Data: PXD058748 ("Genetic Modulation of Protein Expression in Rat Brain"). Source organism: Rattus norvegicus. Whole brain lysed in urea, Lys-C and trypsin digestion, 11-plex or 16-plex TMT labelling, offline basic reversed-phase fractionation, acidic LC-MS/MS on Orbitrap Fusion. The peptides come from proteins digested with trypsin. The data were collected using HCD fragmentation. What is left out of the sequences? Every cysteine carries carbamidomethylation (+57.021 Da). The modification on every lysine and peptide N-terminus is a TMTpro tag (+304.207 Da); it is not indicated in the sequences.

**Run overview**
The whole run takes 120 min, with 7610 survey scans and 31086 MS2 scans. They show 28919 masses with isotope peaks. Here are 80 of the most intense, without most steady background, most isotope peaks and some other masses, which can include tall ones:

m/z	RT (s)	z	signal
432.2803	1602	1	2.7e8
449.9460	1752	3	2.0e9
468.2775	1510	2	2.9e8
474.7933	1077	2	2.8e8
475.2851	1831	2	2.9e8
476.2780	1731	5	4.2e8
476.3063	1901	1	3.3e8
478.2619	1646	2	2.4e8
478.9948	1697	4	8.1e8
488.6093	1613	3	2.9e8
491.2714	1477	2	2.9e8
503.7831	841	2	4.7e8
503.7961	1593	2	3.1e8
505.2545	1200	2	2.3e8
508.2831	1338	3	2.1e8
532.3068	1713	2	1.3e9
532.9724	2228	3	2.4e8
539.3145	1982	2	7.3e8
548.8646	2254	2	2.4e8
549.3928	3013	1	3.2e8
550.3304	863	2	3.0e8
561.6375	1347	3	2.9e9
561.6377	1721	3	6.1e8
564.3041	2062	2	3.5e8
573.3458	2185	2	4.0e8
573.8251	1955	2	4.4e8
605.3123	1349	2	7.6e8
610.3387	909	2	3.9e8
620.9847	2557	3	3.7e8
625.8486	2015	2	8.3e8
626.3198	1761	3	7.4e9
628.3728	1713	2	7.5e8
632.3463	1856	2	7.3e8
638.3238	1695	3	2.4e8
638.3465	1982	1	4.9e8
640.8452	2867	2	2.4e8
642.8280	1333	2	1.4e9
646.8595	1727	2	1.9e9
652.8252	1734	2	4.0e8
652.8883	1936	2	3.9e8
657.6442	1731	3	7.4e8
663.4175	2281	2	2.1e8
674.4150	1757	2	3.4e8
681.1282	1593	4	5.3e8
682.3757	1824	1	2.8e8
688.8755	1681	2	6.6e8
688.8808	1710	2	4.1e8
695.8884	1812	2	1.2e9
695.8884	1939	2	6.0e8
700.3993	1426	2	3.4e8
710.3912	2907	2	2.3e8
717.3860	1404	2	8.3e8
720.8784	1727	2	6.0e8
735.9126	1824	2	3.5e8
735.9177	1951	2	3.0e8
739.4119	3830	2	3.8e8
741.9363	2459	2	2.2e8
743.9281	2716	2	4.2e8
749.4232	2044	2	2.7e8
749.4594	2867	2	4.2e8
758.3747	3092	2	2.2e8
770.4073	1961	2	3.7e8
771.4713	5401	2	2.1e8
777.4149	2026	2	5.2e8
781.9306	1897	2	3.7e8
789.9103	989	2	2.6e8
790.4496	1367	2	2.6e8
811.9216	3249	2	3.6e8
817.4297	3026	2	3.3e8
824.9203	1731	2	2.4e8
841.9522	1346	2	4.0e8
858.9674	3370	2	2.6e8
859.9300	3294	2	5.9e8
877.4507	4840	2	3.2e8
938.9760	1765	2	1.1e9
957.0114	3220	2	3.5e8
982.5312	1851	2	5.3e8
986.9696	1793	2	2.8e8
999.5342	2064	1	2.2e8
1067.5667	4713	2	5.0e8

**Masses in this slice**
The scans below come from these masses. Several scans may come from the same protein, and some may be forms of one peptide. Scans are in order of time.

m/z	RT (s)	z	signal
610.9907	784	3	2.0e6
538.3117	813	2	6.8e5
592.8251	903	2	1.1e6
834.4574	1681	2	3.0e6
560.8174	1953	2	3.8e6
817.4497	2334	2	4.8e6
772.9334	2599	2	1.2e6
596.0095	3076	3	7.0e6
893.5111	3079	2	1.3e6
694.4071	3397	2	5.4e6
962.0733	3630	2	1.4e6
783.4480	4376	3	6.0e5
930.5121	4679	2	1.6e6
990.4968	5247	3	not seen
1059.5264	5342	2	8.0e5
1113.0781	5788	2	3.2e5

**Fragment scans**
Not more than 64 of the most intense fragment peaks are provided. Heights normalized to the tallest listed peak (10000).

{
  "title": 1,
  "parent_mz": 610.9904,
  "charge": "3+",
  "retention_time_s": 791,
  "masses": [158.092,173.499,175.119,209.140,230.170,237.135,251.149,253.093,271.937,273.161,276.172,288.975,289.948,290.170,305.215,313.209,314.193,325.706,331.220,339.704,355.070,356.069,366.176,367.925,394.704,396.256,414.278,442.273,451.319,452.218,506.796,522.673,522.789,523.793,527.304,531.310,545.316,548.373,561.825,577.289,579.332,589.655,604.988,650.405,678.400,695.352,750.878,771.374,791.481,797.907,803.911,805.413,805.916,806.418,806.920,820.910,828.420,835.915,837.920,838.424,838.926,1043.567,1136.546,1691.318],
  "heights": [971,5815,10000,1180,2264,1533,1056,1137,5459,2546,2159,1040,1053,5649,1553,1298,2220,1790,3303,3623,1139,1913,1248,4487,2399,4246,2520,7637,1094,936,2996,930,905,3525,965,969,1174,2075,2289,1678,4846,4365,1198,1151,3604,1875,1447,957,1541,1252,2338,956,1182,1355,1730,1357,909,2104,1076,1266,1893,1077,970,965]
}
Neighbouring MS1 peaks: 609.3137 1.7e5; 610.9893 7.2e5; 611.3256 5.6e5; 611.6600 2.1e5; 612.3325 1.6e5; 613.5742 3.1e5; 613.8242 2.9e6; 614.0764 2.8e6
Peak labels:
* 175.119 = y1 +R
* 331.220 = y2 +R
* 545.316 = y4 +VD
* 273.161 = y4(2+)
* 394.704 = y6(2+) +QD
* 452.218 = y7(2+) +D
* 577.289 = y9(2+) +LH
* 695.352 = y11(2+) +HV
* 442.273 = b1 +H
* 579.332 = b2 +H
* 290.170 = b2(2+)
* 678.400 = b3 +V
* 339.704 = b3(2+)
* 791.481 = b4 +L
* 1043.567 = b6 +HD
* 750.878 = b10(2+)
* 158.092 = y1-NH3
* 313.209 = y2-H2O
* 314.193 = y2-NH3
* 527.304 = y4-H2O
* 771.374 = y6-NH3
* 1136.546 = y9-NH3
* 414.278 = a1
* 650.405 = a3
* 604.988 = precursor-H2O(3+)
* 209.140 = internal HV-CO
* 237.135 = internal HV
* 251.149 = internal LH
* 253.093 = internal HD
* 366.176 = internal LHD
* 305.215 = whole tag
Leading candidate: HHVLHDQDVDRR
Estimated confidence: near certain, 99%
Source protein: 2-oxoglutarate dehydrogenase-like, mitochondrial (Ogdhl, D3ZQD3)

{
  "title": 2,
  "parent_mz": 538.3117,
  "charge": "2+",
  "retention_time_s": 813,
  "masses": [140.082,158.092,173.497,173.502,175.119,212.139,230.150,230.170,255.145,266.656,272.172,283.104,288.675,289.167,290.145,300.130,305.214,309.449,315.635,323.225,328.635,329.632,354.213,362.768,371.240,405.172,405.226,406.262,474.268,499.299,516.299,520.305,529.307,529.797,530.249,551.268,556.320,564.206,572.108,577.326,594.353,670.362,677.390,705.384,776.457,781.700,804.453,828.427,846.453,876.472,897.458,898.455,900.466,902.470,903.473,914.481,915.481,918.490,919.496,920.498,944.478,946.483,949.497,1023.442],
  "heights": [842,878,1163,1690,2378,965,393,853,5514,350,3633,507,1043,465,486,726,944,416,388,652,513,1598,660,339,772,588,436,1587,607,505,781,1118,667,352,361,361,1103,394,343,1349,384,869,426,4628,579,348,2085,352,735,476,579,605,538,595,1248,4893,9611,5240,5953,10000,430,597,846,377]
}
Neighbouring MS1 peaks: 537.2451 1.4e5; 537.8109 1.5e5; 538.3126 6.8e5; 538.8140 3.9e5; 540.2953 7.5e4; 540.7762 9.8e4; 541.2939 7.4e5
Peak labels:
* 175.119 = y1 +R
* 272.172 = y2 +P
* 371.240 = y3 +V
* 499.299 = y4 +Q
* 556.320 = y5 +G
* 670.362 = y6 +N
* 406.262 = b1 +T
* 520.305 = b2 +N
* 577.326 = b3 +G
* 705.384 = b4 +Q
* 804.453 = b5 +V
* 158.092 = y1-NH3
* 255.145 = y2-NH3
* 354.213 = y3-NH3
* 677.390 = a4
* 776.457 = a5
* 529.307 = precursor-H2O(2+)
* 529.797 = precursor-NH3(2+)
* 300.130 = internal NGQ
* 305.214 = whole tag
Leading candidate: TNGQVPR
Estimated confidence: near certain, 99%
Source protein: Protein CLN8 (Cln8, Q6AYM9)

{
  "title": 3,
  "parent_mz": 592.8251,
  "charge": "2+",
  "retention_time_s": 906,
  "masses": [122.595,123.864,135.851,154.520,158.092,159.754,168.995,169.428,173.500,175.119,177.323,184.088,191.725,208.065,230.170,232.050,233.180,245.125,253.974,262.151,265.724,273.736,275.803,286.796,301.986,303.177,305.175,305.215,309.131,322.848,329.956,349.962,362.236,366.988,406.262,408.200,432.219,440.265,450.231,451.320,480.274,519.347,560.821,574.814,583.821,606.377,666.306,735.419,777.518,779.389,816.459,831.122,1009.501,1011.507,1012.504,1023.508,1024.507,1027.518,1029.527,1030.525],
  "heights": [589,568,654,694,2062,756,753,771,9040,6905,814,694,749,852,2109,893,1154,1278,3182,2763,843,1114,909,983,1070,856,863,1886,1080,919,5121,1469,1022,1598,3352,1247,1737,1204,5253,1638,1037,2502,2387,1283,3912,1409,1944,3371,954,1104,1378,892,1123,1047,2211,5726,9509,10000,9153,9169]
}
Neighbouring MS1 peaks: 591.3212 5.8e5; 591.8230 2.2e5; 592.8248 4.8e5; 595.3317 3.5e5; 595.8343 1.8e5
Peak labels:
* 175.119 = y1 +R
* 262.151 = y2 +S
* 450.231 = y4 +ST
* 666.306 = y6 +SE
* 779.389 = y7 +I
* 406.262 = b1 +T
* 519.347 = b2 +I
* 606.377 = b3 +S
* 735.419 = b4 +E
* 158.092 = y1-NH3
* 245.125 = y2-NH3
* 432.219 = y4-H2O
* 583.821 = precursor-H2O(2+)
* 305.215 = whole tag
Leading candidate: TISESTSR
Estimated confidence: near certain, 98%
Source protein: Zinc finger CCCH type containing 13 (Zc3h13, E9PSN4)

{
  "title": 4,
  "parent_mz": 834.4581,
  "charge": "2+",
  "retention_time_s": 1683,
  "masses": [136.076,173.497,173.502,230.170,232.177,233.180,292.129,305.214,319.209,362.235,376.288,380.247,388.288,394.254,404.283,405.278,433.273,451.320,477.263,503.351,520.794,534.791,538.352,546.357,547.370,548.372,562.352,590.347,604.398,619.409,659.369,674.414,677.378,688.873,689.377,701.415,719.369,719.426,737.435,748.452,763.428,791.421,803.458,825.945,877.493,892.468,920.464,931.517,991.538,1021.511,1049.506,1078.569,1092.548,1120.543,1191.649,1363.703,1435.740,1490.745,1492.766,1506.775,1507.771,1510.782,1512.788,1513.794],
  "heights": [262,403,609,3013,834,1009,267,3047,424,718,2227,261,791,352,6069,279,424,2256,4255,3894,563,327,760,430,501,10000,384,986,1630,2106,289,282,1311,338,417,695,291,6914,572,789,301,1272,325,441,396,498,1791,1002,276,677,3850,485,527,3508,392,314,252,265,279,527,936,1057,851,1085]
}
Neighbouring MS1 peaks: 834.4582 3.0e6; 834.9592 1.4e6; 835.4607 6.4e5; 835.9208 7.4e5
Peak labels:
* 451.320 = y1 +K
* 548.372 = y2 +P
* 619.409 = y3 +A
* 748.452 = y4 +E
* 877.493 = y5 +E
* 991.538 = y6 +N
* 1078.569 = y7 +S
* 1191.649 = y8 +L
* 362.235 = b1 +G
* 477.263 = b2 +D
* 590.347 = b3 +L
* 677.378 = b4 +S
* 791.421 = b5 +N
* 920.464 = b6 +E
* 1049.506 = b7 +E
* 1120.543 = b8 +A
* 659.369 = b4-H2O
* 562.352 = a3
* 763.428 = a5
* 892.468 = a6
* 1021.511 = a7
* 1092.548 = a8
* 825.945 = precursor-NH3(2+)
* 305.214 = whole tag
Leading candidate: GDLSNEEAPK
Estimated confidence: near certain, 99%
Source protein: Death-inducer obliterator 1 (Dido1, A0A8I5ZXE0)

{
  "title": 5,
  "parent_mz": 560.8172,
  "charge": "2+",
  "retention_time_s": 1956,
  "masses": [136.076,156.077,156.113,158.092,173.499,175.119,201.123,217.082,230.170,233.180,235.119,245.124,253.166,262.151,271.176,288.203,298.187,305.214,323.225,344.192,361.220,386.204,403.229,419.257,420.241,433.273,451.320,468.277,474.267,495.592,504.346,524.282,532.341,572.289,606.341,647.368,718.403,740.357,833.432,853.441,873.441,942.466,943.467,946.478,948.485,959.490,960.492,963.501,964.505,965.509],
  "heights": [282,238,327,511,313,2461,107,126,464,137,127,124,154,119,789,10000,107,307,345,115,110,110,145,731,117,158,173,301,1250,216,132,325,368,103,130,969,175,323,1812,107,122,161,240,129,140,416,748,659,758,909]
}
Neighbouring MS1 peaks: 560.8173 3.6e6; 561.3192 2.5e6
Peak labels:
* 175.119 = y1 +R
* 288.203 = y2 +L
* 403.229 = y3 +D
* 474.267 = y4 +A
* 419.257 = b1 +N
* 532.341 = b2 +L
* 647.368 = b3 +D
* 718.403 = b4 +A
* 833.432 = b5 +D
* 158.092 = y1-NH3
* 271.176 = y2-NH3
* 386.204 = y3-NH3
* 504.346 = a2
* 305.214 = whole tag
Leading candidate: NLDADLR
Estimated confidence: near certain, 98%
Source protein: RNA binding motif protein 15B (Rbm15b, A0ABK0LX55)

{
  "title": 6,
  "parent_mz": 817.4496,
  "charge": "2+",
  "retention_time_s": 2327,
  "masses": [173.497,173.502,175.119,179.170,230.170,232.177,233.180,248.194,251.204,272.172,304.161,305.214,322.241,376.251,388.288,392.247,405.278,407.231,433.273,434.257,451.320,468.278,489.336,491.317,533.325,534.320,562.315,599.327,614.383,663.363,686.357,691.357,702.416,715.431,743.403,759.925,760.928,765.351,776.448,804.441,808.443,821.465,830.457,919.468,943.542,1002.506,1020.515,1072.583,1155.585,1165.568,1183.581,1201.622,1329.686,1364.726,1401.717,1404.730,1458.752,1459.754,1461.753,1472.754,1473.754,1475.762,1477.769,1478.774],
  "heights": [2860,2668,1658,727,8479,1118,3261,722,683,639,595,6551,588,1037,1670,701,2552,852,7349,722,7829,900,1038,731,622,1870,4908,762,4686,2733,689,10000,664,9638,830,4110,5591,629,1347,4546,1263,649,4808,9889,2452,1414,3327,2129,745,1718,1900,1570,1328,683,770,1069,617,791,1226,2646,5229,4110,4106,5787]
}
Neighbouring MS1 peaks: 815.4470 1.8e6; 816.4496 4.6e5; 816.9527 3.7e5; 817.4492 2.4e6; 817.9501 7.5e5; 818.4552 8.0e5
Peak labels:
* 451.320 = y1 +K
* 614.383 = y2 +Y
* 715.431 = y3 +T
* 830.457 = y4 +D
* 943.542 = y5 +I
* 1072.583 = y6 +E
* 1201.622 = y7 +E
* 433.273 = b1 +Q
* 562.315 = b2 +E
* 691.357 = b3 +E
* 804.441 = b4 +I
* 919.468 = b5 +D
* 1020.515 = b6 +T
* 1183.581 = b7 +Y
* 1002.506 = b6-H2O
* 1165.568 = b7-H2O
* 405.278 = a1
* 534.320 = a2
* 663.363 = a3
* 776.448 = a4
* 1155.585 = a7
* 808.443 = precursor-H2O(2+)
* 305.214 = whole tag
Leading candidate: QEEIDTYK
Estimated confidence: near certain, 99%
Source protein: ELKS/Rab6-interacting/CAST family member 1 (Erc1, Q811U3)

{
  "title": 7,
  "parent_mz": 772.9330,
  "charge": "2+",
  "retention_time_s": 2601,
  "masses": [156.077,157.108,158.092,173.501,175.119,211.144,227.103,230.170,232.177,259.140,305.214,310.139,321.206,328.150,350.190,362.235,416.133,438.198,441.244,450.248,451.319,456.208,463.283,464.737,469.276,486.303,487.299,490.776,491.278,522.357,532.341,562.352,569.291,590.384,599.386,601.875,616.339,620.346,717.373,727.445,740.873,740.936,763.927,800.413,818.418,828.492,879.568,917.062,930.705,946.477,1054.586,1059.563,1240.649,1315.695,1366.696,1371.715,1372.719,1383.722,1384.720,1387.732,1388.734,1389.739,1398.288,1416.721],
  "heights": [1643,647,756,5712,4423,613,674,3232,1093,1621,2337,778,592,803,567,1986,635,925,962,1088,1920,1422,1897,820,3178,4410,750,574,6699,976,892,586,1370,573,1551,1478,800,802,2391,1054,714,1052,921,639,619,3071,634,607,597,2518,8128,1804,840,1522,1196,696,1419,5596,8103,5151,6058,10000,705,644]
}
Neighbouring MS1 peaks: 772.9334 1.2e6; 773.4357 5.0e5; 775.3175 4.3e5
Peak labels:
* 175.119 = y1 +R
* 486.303 = y4 +PLT
* 599.386 = y5 +L
* 727.445 = y6 +Q
* 828.492 = y7 +T
* 1054.586 = y9 +PE
* 362.235 = b1 +G
* 491.278 = b2 +E
* 717.373 = b4 +PE
* 818.418 = b5 +T
* 946.477 = b6 +Q
* 1059.563 = b7 +L
* 157.108 = y1-H2O
* 158.092 = y1-NH3
* 259.140 = y2-NH3
* 469.276 = y4-NH3
* 800.413 = b5-H2O
* 463.283 = a2
* 763.927 = precursor-H2O(2+)
* 310.139 = internal PET-H2O
* 328.150 = internal PET
* 456.208 = internal PETQ
* 569.291 = internal PETQL
* 305.214 = whole tag
Leading candidate: GEPETQLPLTR
Estimated confidence: near certain, 99%
Source protein: C-type lectin domain containing 16A (Clec16a, A0A8I5ZW56)

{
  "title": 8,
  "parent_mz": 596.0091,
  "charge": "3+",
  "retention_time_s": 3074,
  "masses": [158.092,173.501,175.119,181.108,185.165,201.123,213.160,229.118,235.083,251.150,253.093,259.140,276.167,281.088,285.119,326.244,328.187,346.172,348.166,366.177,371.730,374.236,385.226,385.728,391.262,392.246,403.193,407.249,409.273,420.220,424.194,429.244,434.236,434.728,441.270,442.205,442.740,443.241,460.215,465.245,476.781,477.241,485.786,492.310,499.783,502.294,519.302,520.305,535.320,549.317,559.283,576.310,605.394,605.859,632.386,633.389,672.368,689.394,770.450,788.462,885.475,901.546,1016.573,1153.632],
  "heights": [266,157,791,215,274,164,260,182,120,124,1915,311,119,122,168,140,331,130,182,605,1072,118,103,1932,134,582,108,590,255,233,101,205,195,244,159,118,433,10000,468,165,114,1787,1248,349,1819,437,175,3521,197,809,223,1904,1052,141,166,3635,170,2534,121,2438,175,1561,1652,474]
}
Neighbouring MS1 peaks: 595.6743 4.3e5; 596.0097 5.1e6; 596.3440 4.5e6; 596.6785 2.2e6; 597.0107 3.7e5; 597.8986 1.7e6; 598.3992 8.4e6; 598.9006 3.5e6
Peak labels:
* 175.119 = y1 +R
* 276.167 = y2 +T
* 420.220 = y4 +GS
* 477.241 = y5 +G
* 576.310 = y6 +V
* 689.394 = y7 +L
* 788.462 = y8 +V
* 901.546 = y9 +I
* 1016.573 = y10 +D
* 1153.632 = y11 +H
* 392.246 = b1 +S
* 520.305 = b2 +Q
* 633.389 = b3 +I
* 770.450 = b4 +H
* 385.728 = b4(2+)
* 885.475 = b5 +D
* 443.241 = b5(2+)
* 499.783 = b6(2+) +I
* 549.317 = b7(2+) +V
* 605.859 = b8(2+) +L
* 158.092 = y1-NH3
* 259.140 = y2-NH3
* 346.172 = y3-NH3
* 403.193 = y4-NH3
* 460.215 = y5-NH3
* 559.283 = y6-NH3
* 672.368 = y7-NH3
* 502.294 = b2-H2O
* 434.236 = b5-H2O(2+)
* 434.728 = b5-NH3(2+)
* 492.310 = a2
* 605.394 = a3
* 185.165 = internal IV-CO
* 201.123 = internal DI-CO
* 213.160 = internal IV
* 229.118 = internal DI
* 251.150 = internal IH
* 253.093 = internal HD
* 326.244 = internal IVL
* 328.187 = internal DIV
* 366.177 = internal IHD
* 441.270 = internal DIVL
* 465.245 = internal HDIV
Leading candidate: SQIHDIVLVGGSTR
Estimated confidence: near certain, 99%
Source protein: Heat shock cognate 71 kDa protein (Hspa8, P63018)

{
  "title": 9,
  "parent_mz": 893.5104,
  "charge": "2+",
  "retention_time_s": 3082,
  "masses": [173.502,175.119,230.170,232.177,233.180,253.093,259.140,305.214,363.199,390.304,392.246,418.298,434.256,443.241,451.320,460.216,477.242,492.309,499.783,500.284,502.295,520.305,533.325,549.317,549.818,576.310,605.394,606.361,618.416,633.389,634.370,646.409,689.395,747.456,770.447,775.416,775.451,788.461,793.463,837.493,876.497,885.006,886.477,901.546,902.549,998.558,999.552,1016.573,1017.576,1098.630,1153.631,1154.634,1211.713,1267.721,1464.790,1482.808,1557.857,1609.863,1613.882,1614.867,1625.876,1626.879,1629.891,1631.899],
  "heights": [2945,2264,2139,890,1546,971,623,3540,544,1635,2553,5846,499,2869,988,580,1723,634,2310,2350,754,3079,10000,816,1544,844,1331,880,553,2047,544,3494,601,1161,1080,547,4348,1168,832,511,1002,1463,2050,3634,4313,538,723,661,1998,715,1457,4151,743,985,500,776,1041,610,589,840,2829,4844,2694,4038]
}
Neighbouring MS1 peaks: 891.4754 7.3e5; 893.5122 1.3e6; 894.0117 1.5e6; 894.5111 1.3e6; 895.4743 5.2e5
Same neutral mass as scan 8, in a different charge state and at about the same time. The peaks in common include that scan's y1, y5, y6, y7, y8, y9, y10 and y11.
Peak labels:
* 175.119 = y1 +R
* 363.199 = y3 +ST
* 477.242 = y5 +GG
* 576.310 = y6 +V
* 689.395 = y7 +L
* 788.461 = y8 +V
* 901.546 = y9 +I
* 1016.573 = y10 +D
* 1153.631 = y11 +H
* 392.246 = b1 +S
* 520.305 = b2 +Q
* 633.389 = b3 +I
* 770.447 = b4 +H
* 998.558 = b6 +DI
* 549.317 = b7(2+) +V
* 259.140 = y2-NH3
* 460.216 = y5-NH3
* 999.552 = y10-NH3
* 499.783 = y10-H2O(2+)
* 502.295 = b2-H2O
* 492.309 = a2
* 605.394 = a3
* 305.214 = whole tag
* 500.284 = y10-H2O(2+) isotope
Leading candidate: SQIHDIVLVGGSTR
Estimated confidence: near certain, 99%
Source protein: Heat shock cognate 71 kDa protein (Hspa8, P63018)

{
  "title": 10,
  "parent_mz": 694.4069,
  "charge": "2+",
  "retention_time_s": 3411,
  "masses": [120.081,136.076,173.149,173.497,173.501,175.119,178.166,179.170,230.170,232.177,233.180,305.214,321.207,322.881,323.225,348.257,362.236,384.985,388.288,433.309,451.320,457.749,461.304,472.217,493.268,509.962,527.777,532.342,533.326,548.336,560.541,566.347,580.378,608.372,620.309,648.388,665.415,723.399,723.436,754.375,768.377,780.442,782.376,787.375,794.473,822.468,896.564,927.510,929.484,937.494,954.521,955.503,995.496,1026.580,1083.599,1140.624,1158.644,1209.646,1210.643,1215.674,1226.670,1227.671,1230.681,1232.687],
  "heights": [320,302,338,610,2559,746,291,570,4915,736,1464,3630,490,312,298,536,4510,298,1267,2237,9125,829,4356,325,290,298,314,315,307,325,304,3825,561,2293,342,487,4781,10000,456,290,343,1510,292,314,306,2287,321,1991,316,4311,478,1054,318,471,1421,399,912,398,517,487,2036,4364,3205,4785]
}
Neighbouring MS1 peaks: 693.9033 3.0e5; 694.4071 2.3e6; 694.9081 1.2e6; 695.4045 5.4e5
Peak labels:
* 451.320 = y1 +K
* 566.347 = y2 +D
* 665.415 = y3 +V
* 780.442 = y4 +D
* 927.510 = y5 +F
* 1026.580 = y6 +V
* 362.236 = b1 +G
* 461.304 = b2 +V
* 608.372 = b3 +F
* 723.399 = b4 +D
* 822.468 = b5 +V
* 937.494 = b6 +D
* 548.336 = y2-H2O
* 648.388 = y3-NH3
* 433.309 = a2
* 580.378 = a3
* 794.473 = a5
* 120.081 = imm. F
* 305.214 = whole tag
Leading candidate: GVFDVDK
Estimated confidence: near certain, 99%
Source protein: Succinyl-CoA:3-ketoacid coenzyme A transferase 1, mitochondrial (Oxct1, B2GV06)

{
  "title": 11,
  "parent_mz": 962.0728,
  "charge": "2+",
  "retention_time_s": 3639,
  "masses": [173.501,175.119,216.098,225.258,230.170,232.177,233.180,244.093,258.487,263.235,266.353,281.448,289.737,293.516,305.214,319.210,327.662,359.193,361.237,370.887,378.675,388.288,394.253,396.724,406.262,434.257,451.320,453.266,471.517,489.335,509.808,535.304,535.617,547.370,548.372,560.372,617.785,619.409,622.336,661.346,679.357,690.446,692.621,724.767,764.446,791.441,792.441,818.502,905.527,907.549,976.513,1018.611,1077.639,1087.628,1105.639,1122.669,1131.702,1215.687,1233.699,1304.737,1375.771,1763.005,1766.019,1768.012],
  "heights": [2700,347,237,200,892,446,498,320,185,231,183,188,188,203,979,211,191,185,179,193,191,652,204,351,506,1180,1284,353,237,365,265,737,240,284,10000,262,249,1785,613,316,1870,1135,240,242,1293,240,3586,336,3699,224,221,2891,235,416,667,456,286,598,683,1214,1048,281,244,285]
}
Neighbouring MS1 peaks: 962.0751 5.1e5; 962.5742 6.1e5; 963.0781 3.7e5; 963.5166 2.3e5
Peak labels:
* 451.320 = y1 +K
* 548.372 = y2 +P
* 619.409 = y3 +A
* 690.446 = y4 +A
* 818.502 = y5 +Q
* 1131.702 = y8 +ILS
* 434.257 = b1 +E
* 535.304 = b2 +T
* 622.336 = b3 +S
* 679.357 = b4 +G
* 792.441 = b5 +I
* 905.527 = b6 +I
* 1018.611 = b7 +L
* 1105.639 = b8 +S
* 1233.699 = b9 +Q
* 1304.737 = b10 +A
* 1375.771 = b11 +A
* 661.346 = b4-H2O
* 1087.628 = b8-H2O
* 1215.687 = b9-H2O
* 406.262 = a1
* 764.446 = a5
* 1077.639 = a8
* 216.098 = internal SQ
* 359.193 = internal TSGI
* 305.214 = whole tag
Leading candidate: ETSGIILSQAAPK
Estimated confidence: near certain, 99%
Source protein: 11-beta-hydroxysteroid dehydrogenase 1 (Hsd11b1, P16232)

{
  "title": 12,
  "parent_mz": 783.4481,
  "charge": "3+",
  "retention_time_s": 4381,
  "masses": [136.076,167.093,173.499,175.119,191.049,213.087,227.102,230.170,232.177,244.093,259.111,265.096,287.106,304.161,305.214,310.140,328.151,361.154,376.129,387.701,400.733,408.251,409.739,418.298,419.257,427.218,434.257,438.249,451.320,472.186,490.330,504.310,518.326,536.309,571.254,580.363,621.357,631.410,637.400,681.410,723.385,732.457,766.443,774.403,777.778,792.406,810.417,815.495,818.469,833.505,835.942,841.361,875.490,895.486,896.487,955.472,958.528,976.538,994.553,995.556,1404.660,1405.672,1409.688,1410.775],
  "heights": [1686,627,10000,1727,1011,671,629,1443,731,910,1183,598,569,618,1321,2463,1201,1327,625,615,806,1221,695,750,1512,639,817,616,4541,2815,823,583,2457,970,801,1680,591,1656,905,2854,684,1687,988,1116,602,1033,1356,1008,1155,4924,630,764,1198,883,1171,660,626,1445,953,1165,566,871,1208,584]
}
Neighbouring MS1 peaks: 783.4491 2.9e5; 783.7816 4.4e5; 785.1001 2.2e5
Peak labels:
* 451.320 = y1 +K
* 580.363 = y2 +E
* 681.410 = y3 +T
* 818.469 = y4 +H
* 409.739 = y4(2+)
* 875.490 = y5 +G
* 438.249 = y5(2+)
* 976.538 = y6 +T
* 419.257 = b1 +N
* 518.326 = b2 +V
* 631.410 = b3 +L
* 732.457 = b4 +T
* 833.505 = b5 +T
* 400.733 = y4-H2O(2+)
* 958.528 = y6-H2O
* 536.309 = y7-H2O(2+)
* 815.495 = b5-H2O
* 490.330 = a2
* 777.778 = precursor-NH3(3+)
* 310.140 = internal TPE-H2O
* 328.151 = internal TPE
* 427.218 = internal PETV
* 305.214 = whole tag
Leading candidate: NVLTTPETVLTGHTEK
Estimated confidence: near certain, 99%
Source protein: Coronin-7 (Coro7, O35828)

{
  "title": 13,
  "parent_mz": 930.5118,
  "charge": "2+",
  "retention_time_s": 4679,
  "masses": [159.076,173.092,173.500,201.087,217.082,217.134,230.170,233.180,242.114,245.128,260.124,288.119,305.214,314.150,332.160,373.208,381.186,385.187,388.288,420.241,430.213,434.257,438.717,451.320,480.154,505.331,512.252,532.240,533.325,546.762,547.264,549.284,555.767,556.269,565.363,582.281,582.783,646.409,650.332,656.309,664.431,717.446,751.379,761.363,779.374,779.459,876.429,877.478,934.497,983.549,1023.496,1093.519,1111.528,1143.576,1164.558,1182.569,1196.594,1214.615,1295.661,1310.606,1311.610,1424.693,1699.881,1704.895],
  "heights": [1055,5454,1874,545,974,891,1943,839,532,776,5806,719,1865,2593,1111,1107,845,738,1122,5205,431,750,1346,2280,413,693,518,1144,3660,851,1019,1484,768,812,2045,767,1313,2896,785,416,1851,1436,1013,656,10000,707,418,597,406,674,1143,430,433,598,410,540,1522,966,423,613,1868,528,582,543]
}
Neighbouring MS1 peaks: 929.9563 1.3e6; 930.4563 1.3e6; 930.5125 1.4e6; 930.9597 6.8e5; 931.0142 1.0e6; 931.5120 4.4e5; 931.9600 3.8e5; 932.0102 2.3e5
Peak labels:
* 451.320 = y1 +K
* 565.363 = y2 +N
* 664.431 = y3 +V
* 779.459 = y4 +D
* 983.549 = y6 +GF
* 1143.576 = y7 +C
* 1214.615 = y8 +A
* 420.241 = b1 +D
* 533.325 = b2 +I
* 646.409 = b3 +I
* 717.446 = b4 +A
* 877.478 = b5 +C
* 934.497 = b6 +G
* 1196.594 = b8 +FD
* 1295.661 = b9 +V
* 505.331 = a2
* 480.154 = internal CGFD
* 305.214 = whole tag
Leading candidate: DIIACGFDVNK
Estimated confidence: near certain, 99%
Source protein: Tryptophan--tRNA ligase, cytoplasmic (Wars1, Q6P7B0)

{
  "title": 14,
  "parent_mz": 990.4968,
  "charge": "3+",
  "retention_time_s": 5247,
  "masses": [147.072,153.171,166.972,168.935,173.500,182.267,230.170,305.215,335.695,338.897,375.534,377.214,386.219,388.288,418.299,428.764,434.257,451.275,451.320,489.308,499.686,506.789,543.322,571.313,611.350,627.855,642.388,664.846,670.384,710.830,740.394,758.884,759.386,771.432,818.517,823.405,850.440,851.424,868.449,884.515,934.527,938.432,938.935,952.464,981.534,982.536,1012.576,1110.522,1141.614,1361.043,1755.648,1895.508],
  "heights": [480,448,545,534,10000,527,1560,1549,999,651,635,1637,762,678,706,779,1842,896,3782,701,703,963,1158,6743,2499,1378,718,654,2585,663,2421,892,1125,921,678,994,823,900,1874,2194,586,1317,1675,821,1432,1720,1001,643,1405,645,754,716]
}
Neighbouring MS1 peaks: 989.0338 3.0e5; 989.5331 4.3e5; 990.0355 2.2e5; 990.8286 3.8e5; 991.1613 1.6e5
Peak labels:
* 451.320 = y1 +K
* 611.350 = y2 +C
* 740.394 = y3 +E
* 868.449 = y4 +Q
* 981.534 = y5 +L
* 434.257 = b1 +E
* 571.313 = b2 +H
* 670.384 = b3 +V
* 335.695 = b3(2+)
* 771.432 = b4 +T
* 386.219 = b4(2+)
* 884.515 = b5 +L
* 1012.576 = b6 +Q
* 506.789 = b6(2+)
* 1141.614 = b7 +E
* 627.855 = b8(2+) +L
* 758.884 = b10(2+) +M[+15.9949]D
* 823.405 = b11(2+) +E
* 938.432 = b13(2+) +DD
* 850.440 = y4-H2O
* 851.424 = y4-NH3
* 377.214 = b4-H2O(2+)
* 543.322 = a2
* 642.388 = a3
* 305.215 = whole tag
* 759.386 = b10(2+) isotope
* 938.935 = b13(2+) isotope
* 982.536 = y5 isotope
Leading candidate: EHVTLQELM[+15.9949]DEDDILQECK
Estimated confidence: near certain, 99%
Source protein: Protein phosphatase 6, regulatory subunit 2 (Ppp6r2, A0A0G2JV49)

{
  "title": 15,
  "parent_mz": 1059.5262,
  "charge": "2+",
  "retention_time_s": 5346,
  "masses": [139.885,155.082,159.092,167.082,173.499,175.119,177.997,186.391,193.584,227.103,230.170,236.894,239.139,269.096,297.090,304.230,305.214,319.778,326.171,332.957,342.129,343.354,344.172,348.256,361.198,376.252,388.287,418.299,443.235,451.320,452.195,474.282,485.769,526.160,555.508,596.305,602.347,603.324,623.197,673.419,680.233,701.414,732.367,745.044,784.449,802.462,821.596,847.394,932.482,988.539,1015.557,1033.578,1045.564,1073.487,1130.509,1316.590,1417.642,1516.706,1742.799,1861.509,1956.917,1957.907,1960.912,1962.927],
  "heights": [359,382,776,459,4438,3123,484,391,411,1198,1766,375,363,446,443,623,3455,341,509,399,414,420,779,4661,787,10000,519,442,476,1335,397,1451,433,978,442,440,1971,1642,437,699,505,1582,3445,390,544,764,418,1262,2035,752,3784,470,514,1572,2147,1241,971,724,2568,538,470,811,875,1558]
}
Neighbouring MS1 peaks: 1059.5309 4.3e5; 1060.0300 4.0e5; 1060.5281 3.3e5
Peak labels:
* 175.119 = y1 +R
* 361.198 = y2 +W
* 474.282 = y3 +L
* 603.324 = y4 +E
* 732.367 = y5 +E
* 847.394 = y6 +D
* 1073.487 = y8 +PE
* 1130.509 = y9 +G
* 1316.590 = y10 +W
* 1417.642 = y11 +T
* 1516.706 = y12 +V
* 1742.799 = y14 +PE
* 376.252 = b1 +A
* 602.347 = b3 +PE
* 701.414 = b4 +V
* 802.462 = b5 +T
* 988.539 = b6 +W
* 1045.564 = b7 +G
* 344.172 = y2-NH3
* 784.449 = b5-H2O
* 348.256 = a1
* 673.419 = a4
* 155.082 = internal GP
* 227.103 = internal PE
* 326.171 = internal PEV
* 342.129 = internal PED
* 159.092 = imm. W
* 305.214 = whole tag
Leading candidate: APEVTWGPEDEELWR
Estimated confidence: near certain, 99%
Source protein: Sterol regulatory element-binding protein cleavage-activating protein (Scap, A2RRU4)

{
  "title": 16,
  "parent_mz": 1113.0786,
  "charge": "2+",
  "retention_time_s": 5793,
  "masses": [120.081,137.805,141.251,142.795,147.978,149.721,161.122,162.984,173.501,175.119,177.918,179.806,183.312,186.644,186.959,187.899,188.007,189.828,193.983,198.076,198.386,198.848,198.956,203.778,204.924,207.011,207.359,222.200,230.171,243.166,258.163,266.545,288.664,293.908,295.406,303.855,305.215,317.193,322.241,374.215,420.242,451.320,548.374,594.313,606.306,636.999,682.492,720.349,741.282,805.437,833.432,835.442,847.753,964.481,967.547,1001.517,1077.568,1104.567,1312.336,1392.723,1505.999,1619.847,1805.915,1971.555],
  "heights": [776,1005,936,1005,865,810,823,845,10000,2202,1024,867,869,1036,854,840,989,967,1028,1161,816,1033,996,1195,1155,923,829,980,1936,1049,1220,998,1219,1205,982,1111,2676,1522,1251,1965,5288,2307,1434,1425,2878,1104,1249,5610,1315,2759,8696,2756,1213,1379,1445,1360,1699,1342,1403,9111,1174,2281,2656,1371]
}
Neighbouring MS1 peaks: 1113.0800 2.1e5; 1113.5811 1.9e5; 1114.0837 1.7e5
Peak labels:
* 175.119 = y1 +R
* 317.193 = y3 +AA
* 374.215 = y4 +G
* 835.442 = y8
* 964.481 = y9 +E
* 1077.568 = y10 +L
* 1392.723 = y13 +PAF
* 1619.847 = y16 +GGL
* 1805.915 = y18 +GE
* 420.242 = b1 +D
* 606.306 = b3 +GE
* 720.349 = b5 +GG
* 833.432 = b6 +L
* 1001.517 = b8 +PA
* 805.437 = a6
* 1104.567 = precursor-NH3(2+)
* 120.081 = imm. F
* 305.215 = whole tag
Leading candidate: DGEGGLPAFLENSFIGAAR
Estimated confidence: near certain, 99%
Source protein: U8 snoRNA-decapping enzyme (Nudt16, G3V7P6)

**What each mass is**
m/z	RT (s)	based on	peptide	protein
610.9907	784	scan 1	HHVLHDQDVDRR	Ogdhl
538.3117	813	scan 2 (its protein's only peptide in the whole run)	TNGQVPR	Cln8 (rests on one peptide)
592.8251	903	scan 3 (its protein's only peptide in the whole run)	TISESTSR	Zc3h13 (rests on one peptide)
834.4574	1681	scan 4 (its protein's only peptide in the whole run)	GDLSNEEAPK	Dido1 (rests on one peptide)
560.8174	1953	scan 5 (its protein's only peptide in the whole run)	NLDADLR	Rbm15b (rests on one peptide)
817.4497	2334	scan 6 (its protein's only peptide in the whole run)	QEEIDTYK	Erc1 (rests on one peptide)
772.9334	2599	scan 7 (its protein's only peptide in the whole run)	GEPETQLPLTR	Clec16a (rests on one peptide)
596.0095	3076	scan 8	SQIHDIVLVGGSTR	Hspa8
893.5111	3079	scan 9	SQIHDIVLVGGSTR	Hspa8
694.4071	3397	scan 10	GVFDVDK	Oxct1
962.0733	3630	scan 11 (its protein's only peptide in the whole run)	ETSGIILSQAAPK	Hsd11b1 (rests on one peptide)
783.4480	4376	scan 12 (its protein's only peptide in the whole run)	NVLTTPETVLTGHTEK	Coro7 (rests on one peptide)
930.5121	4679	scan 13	DIIACGFDVNK	Wars1
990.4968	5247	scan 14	EHVTLQELM[+15.9949]DEDDILQECK	Ppp6r2
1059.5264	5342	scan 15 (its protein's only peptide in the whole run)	APEVTWGPEDEELWR	Scap (rests on one peptide)
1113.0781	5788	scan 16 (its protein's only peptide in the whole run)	DGEGGLPAFLENSFIGAAR	Nudt16 (rests on one peptide)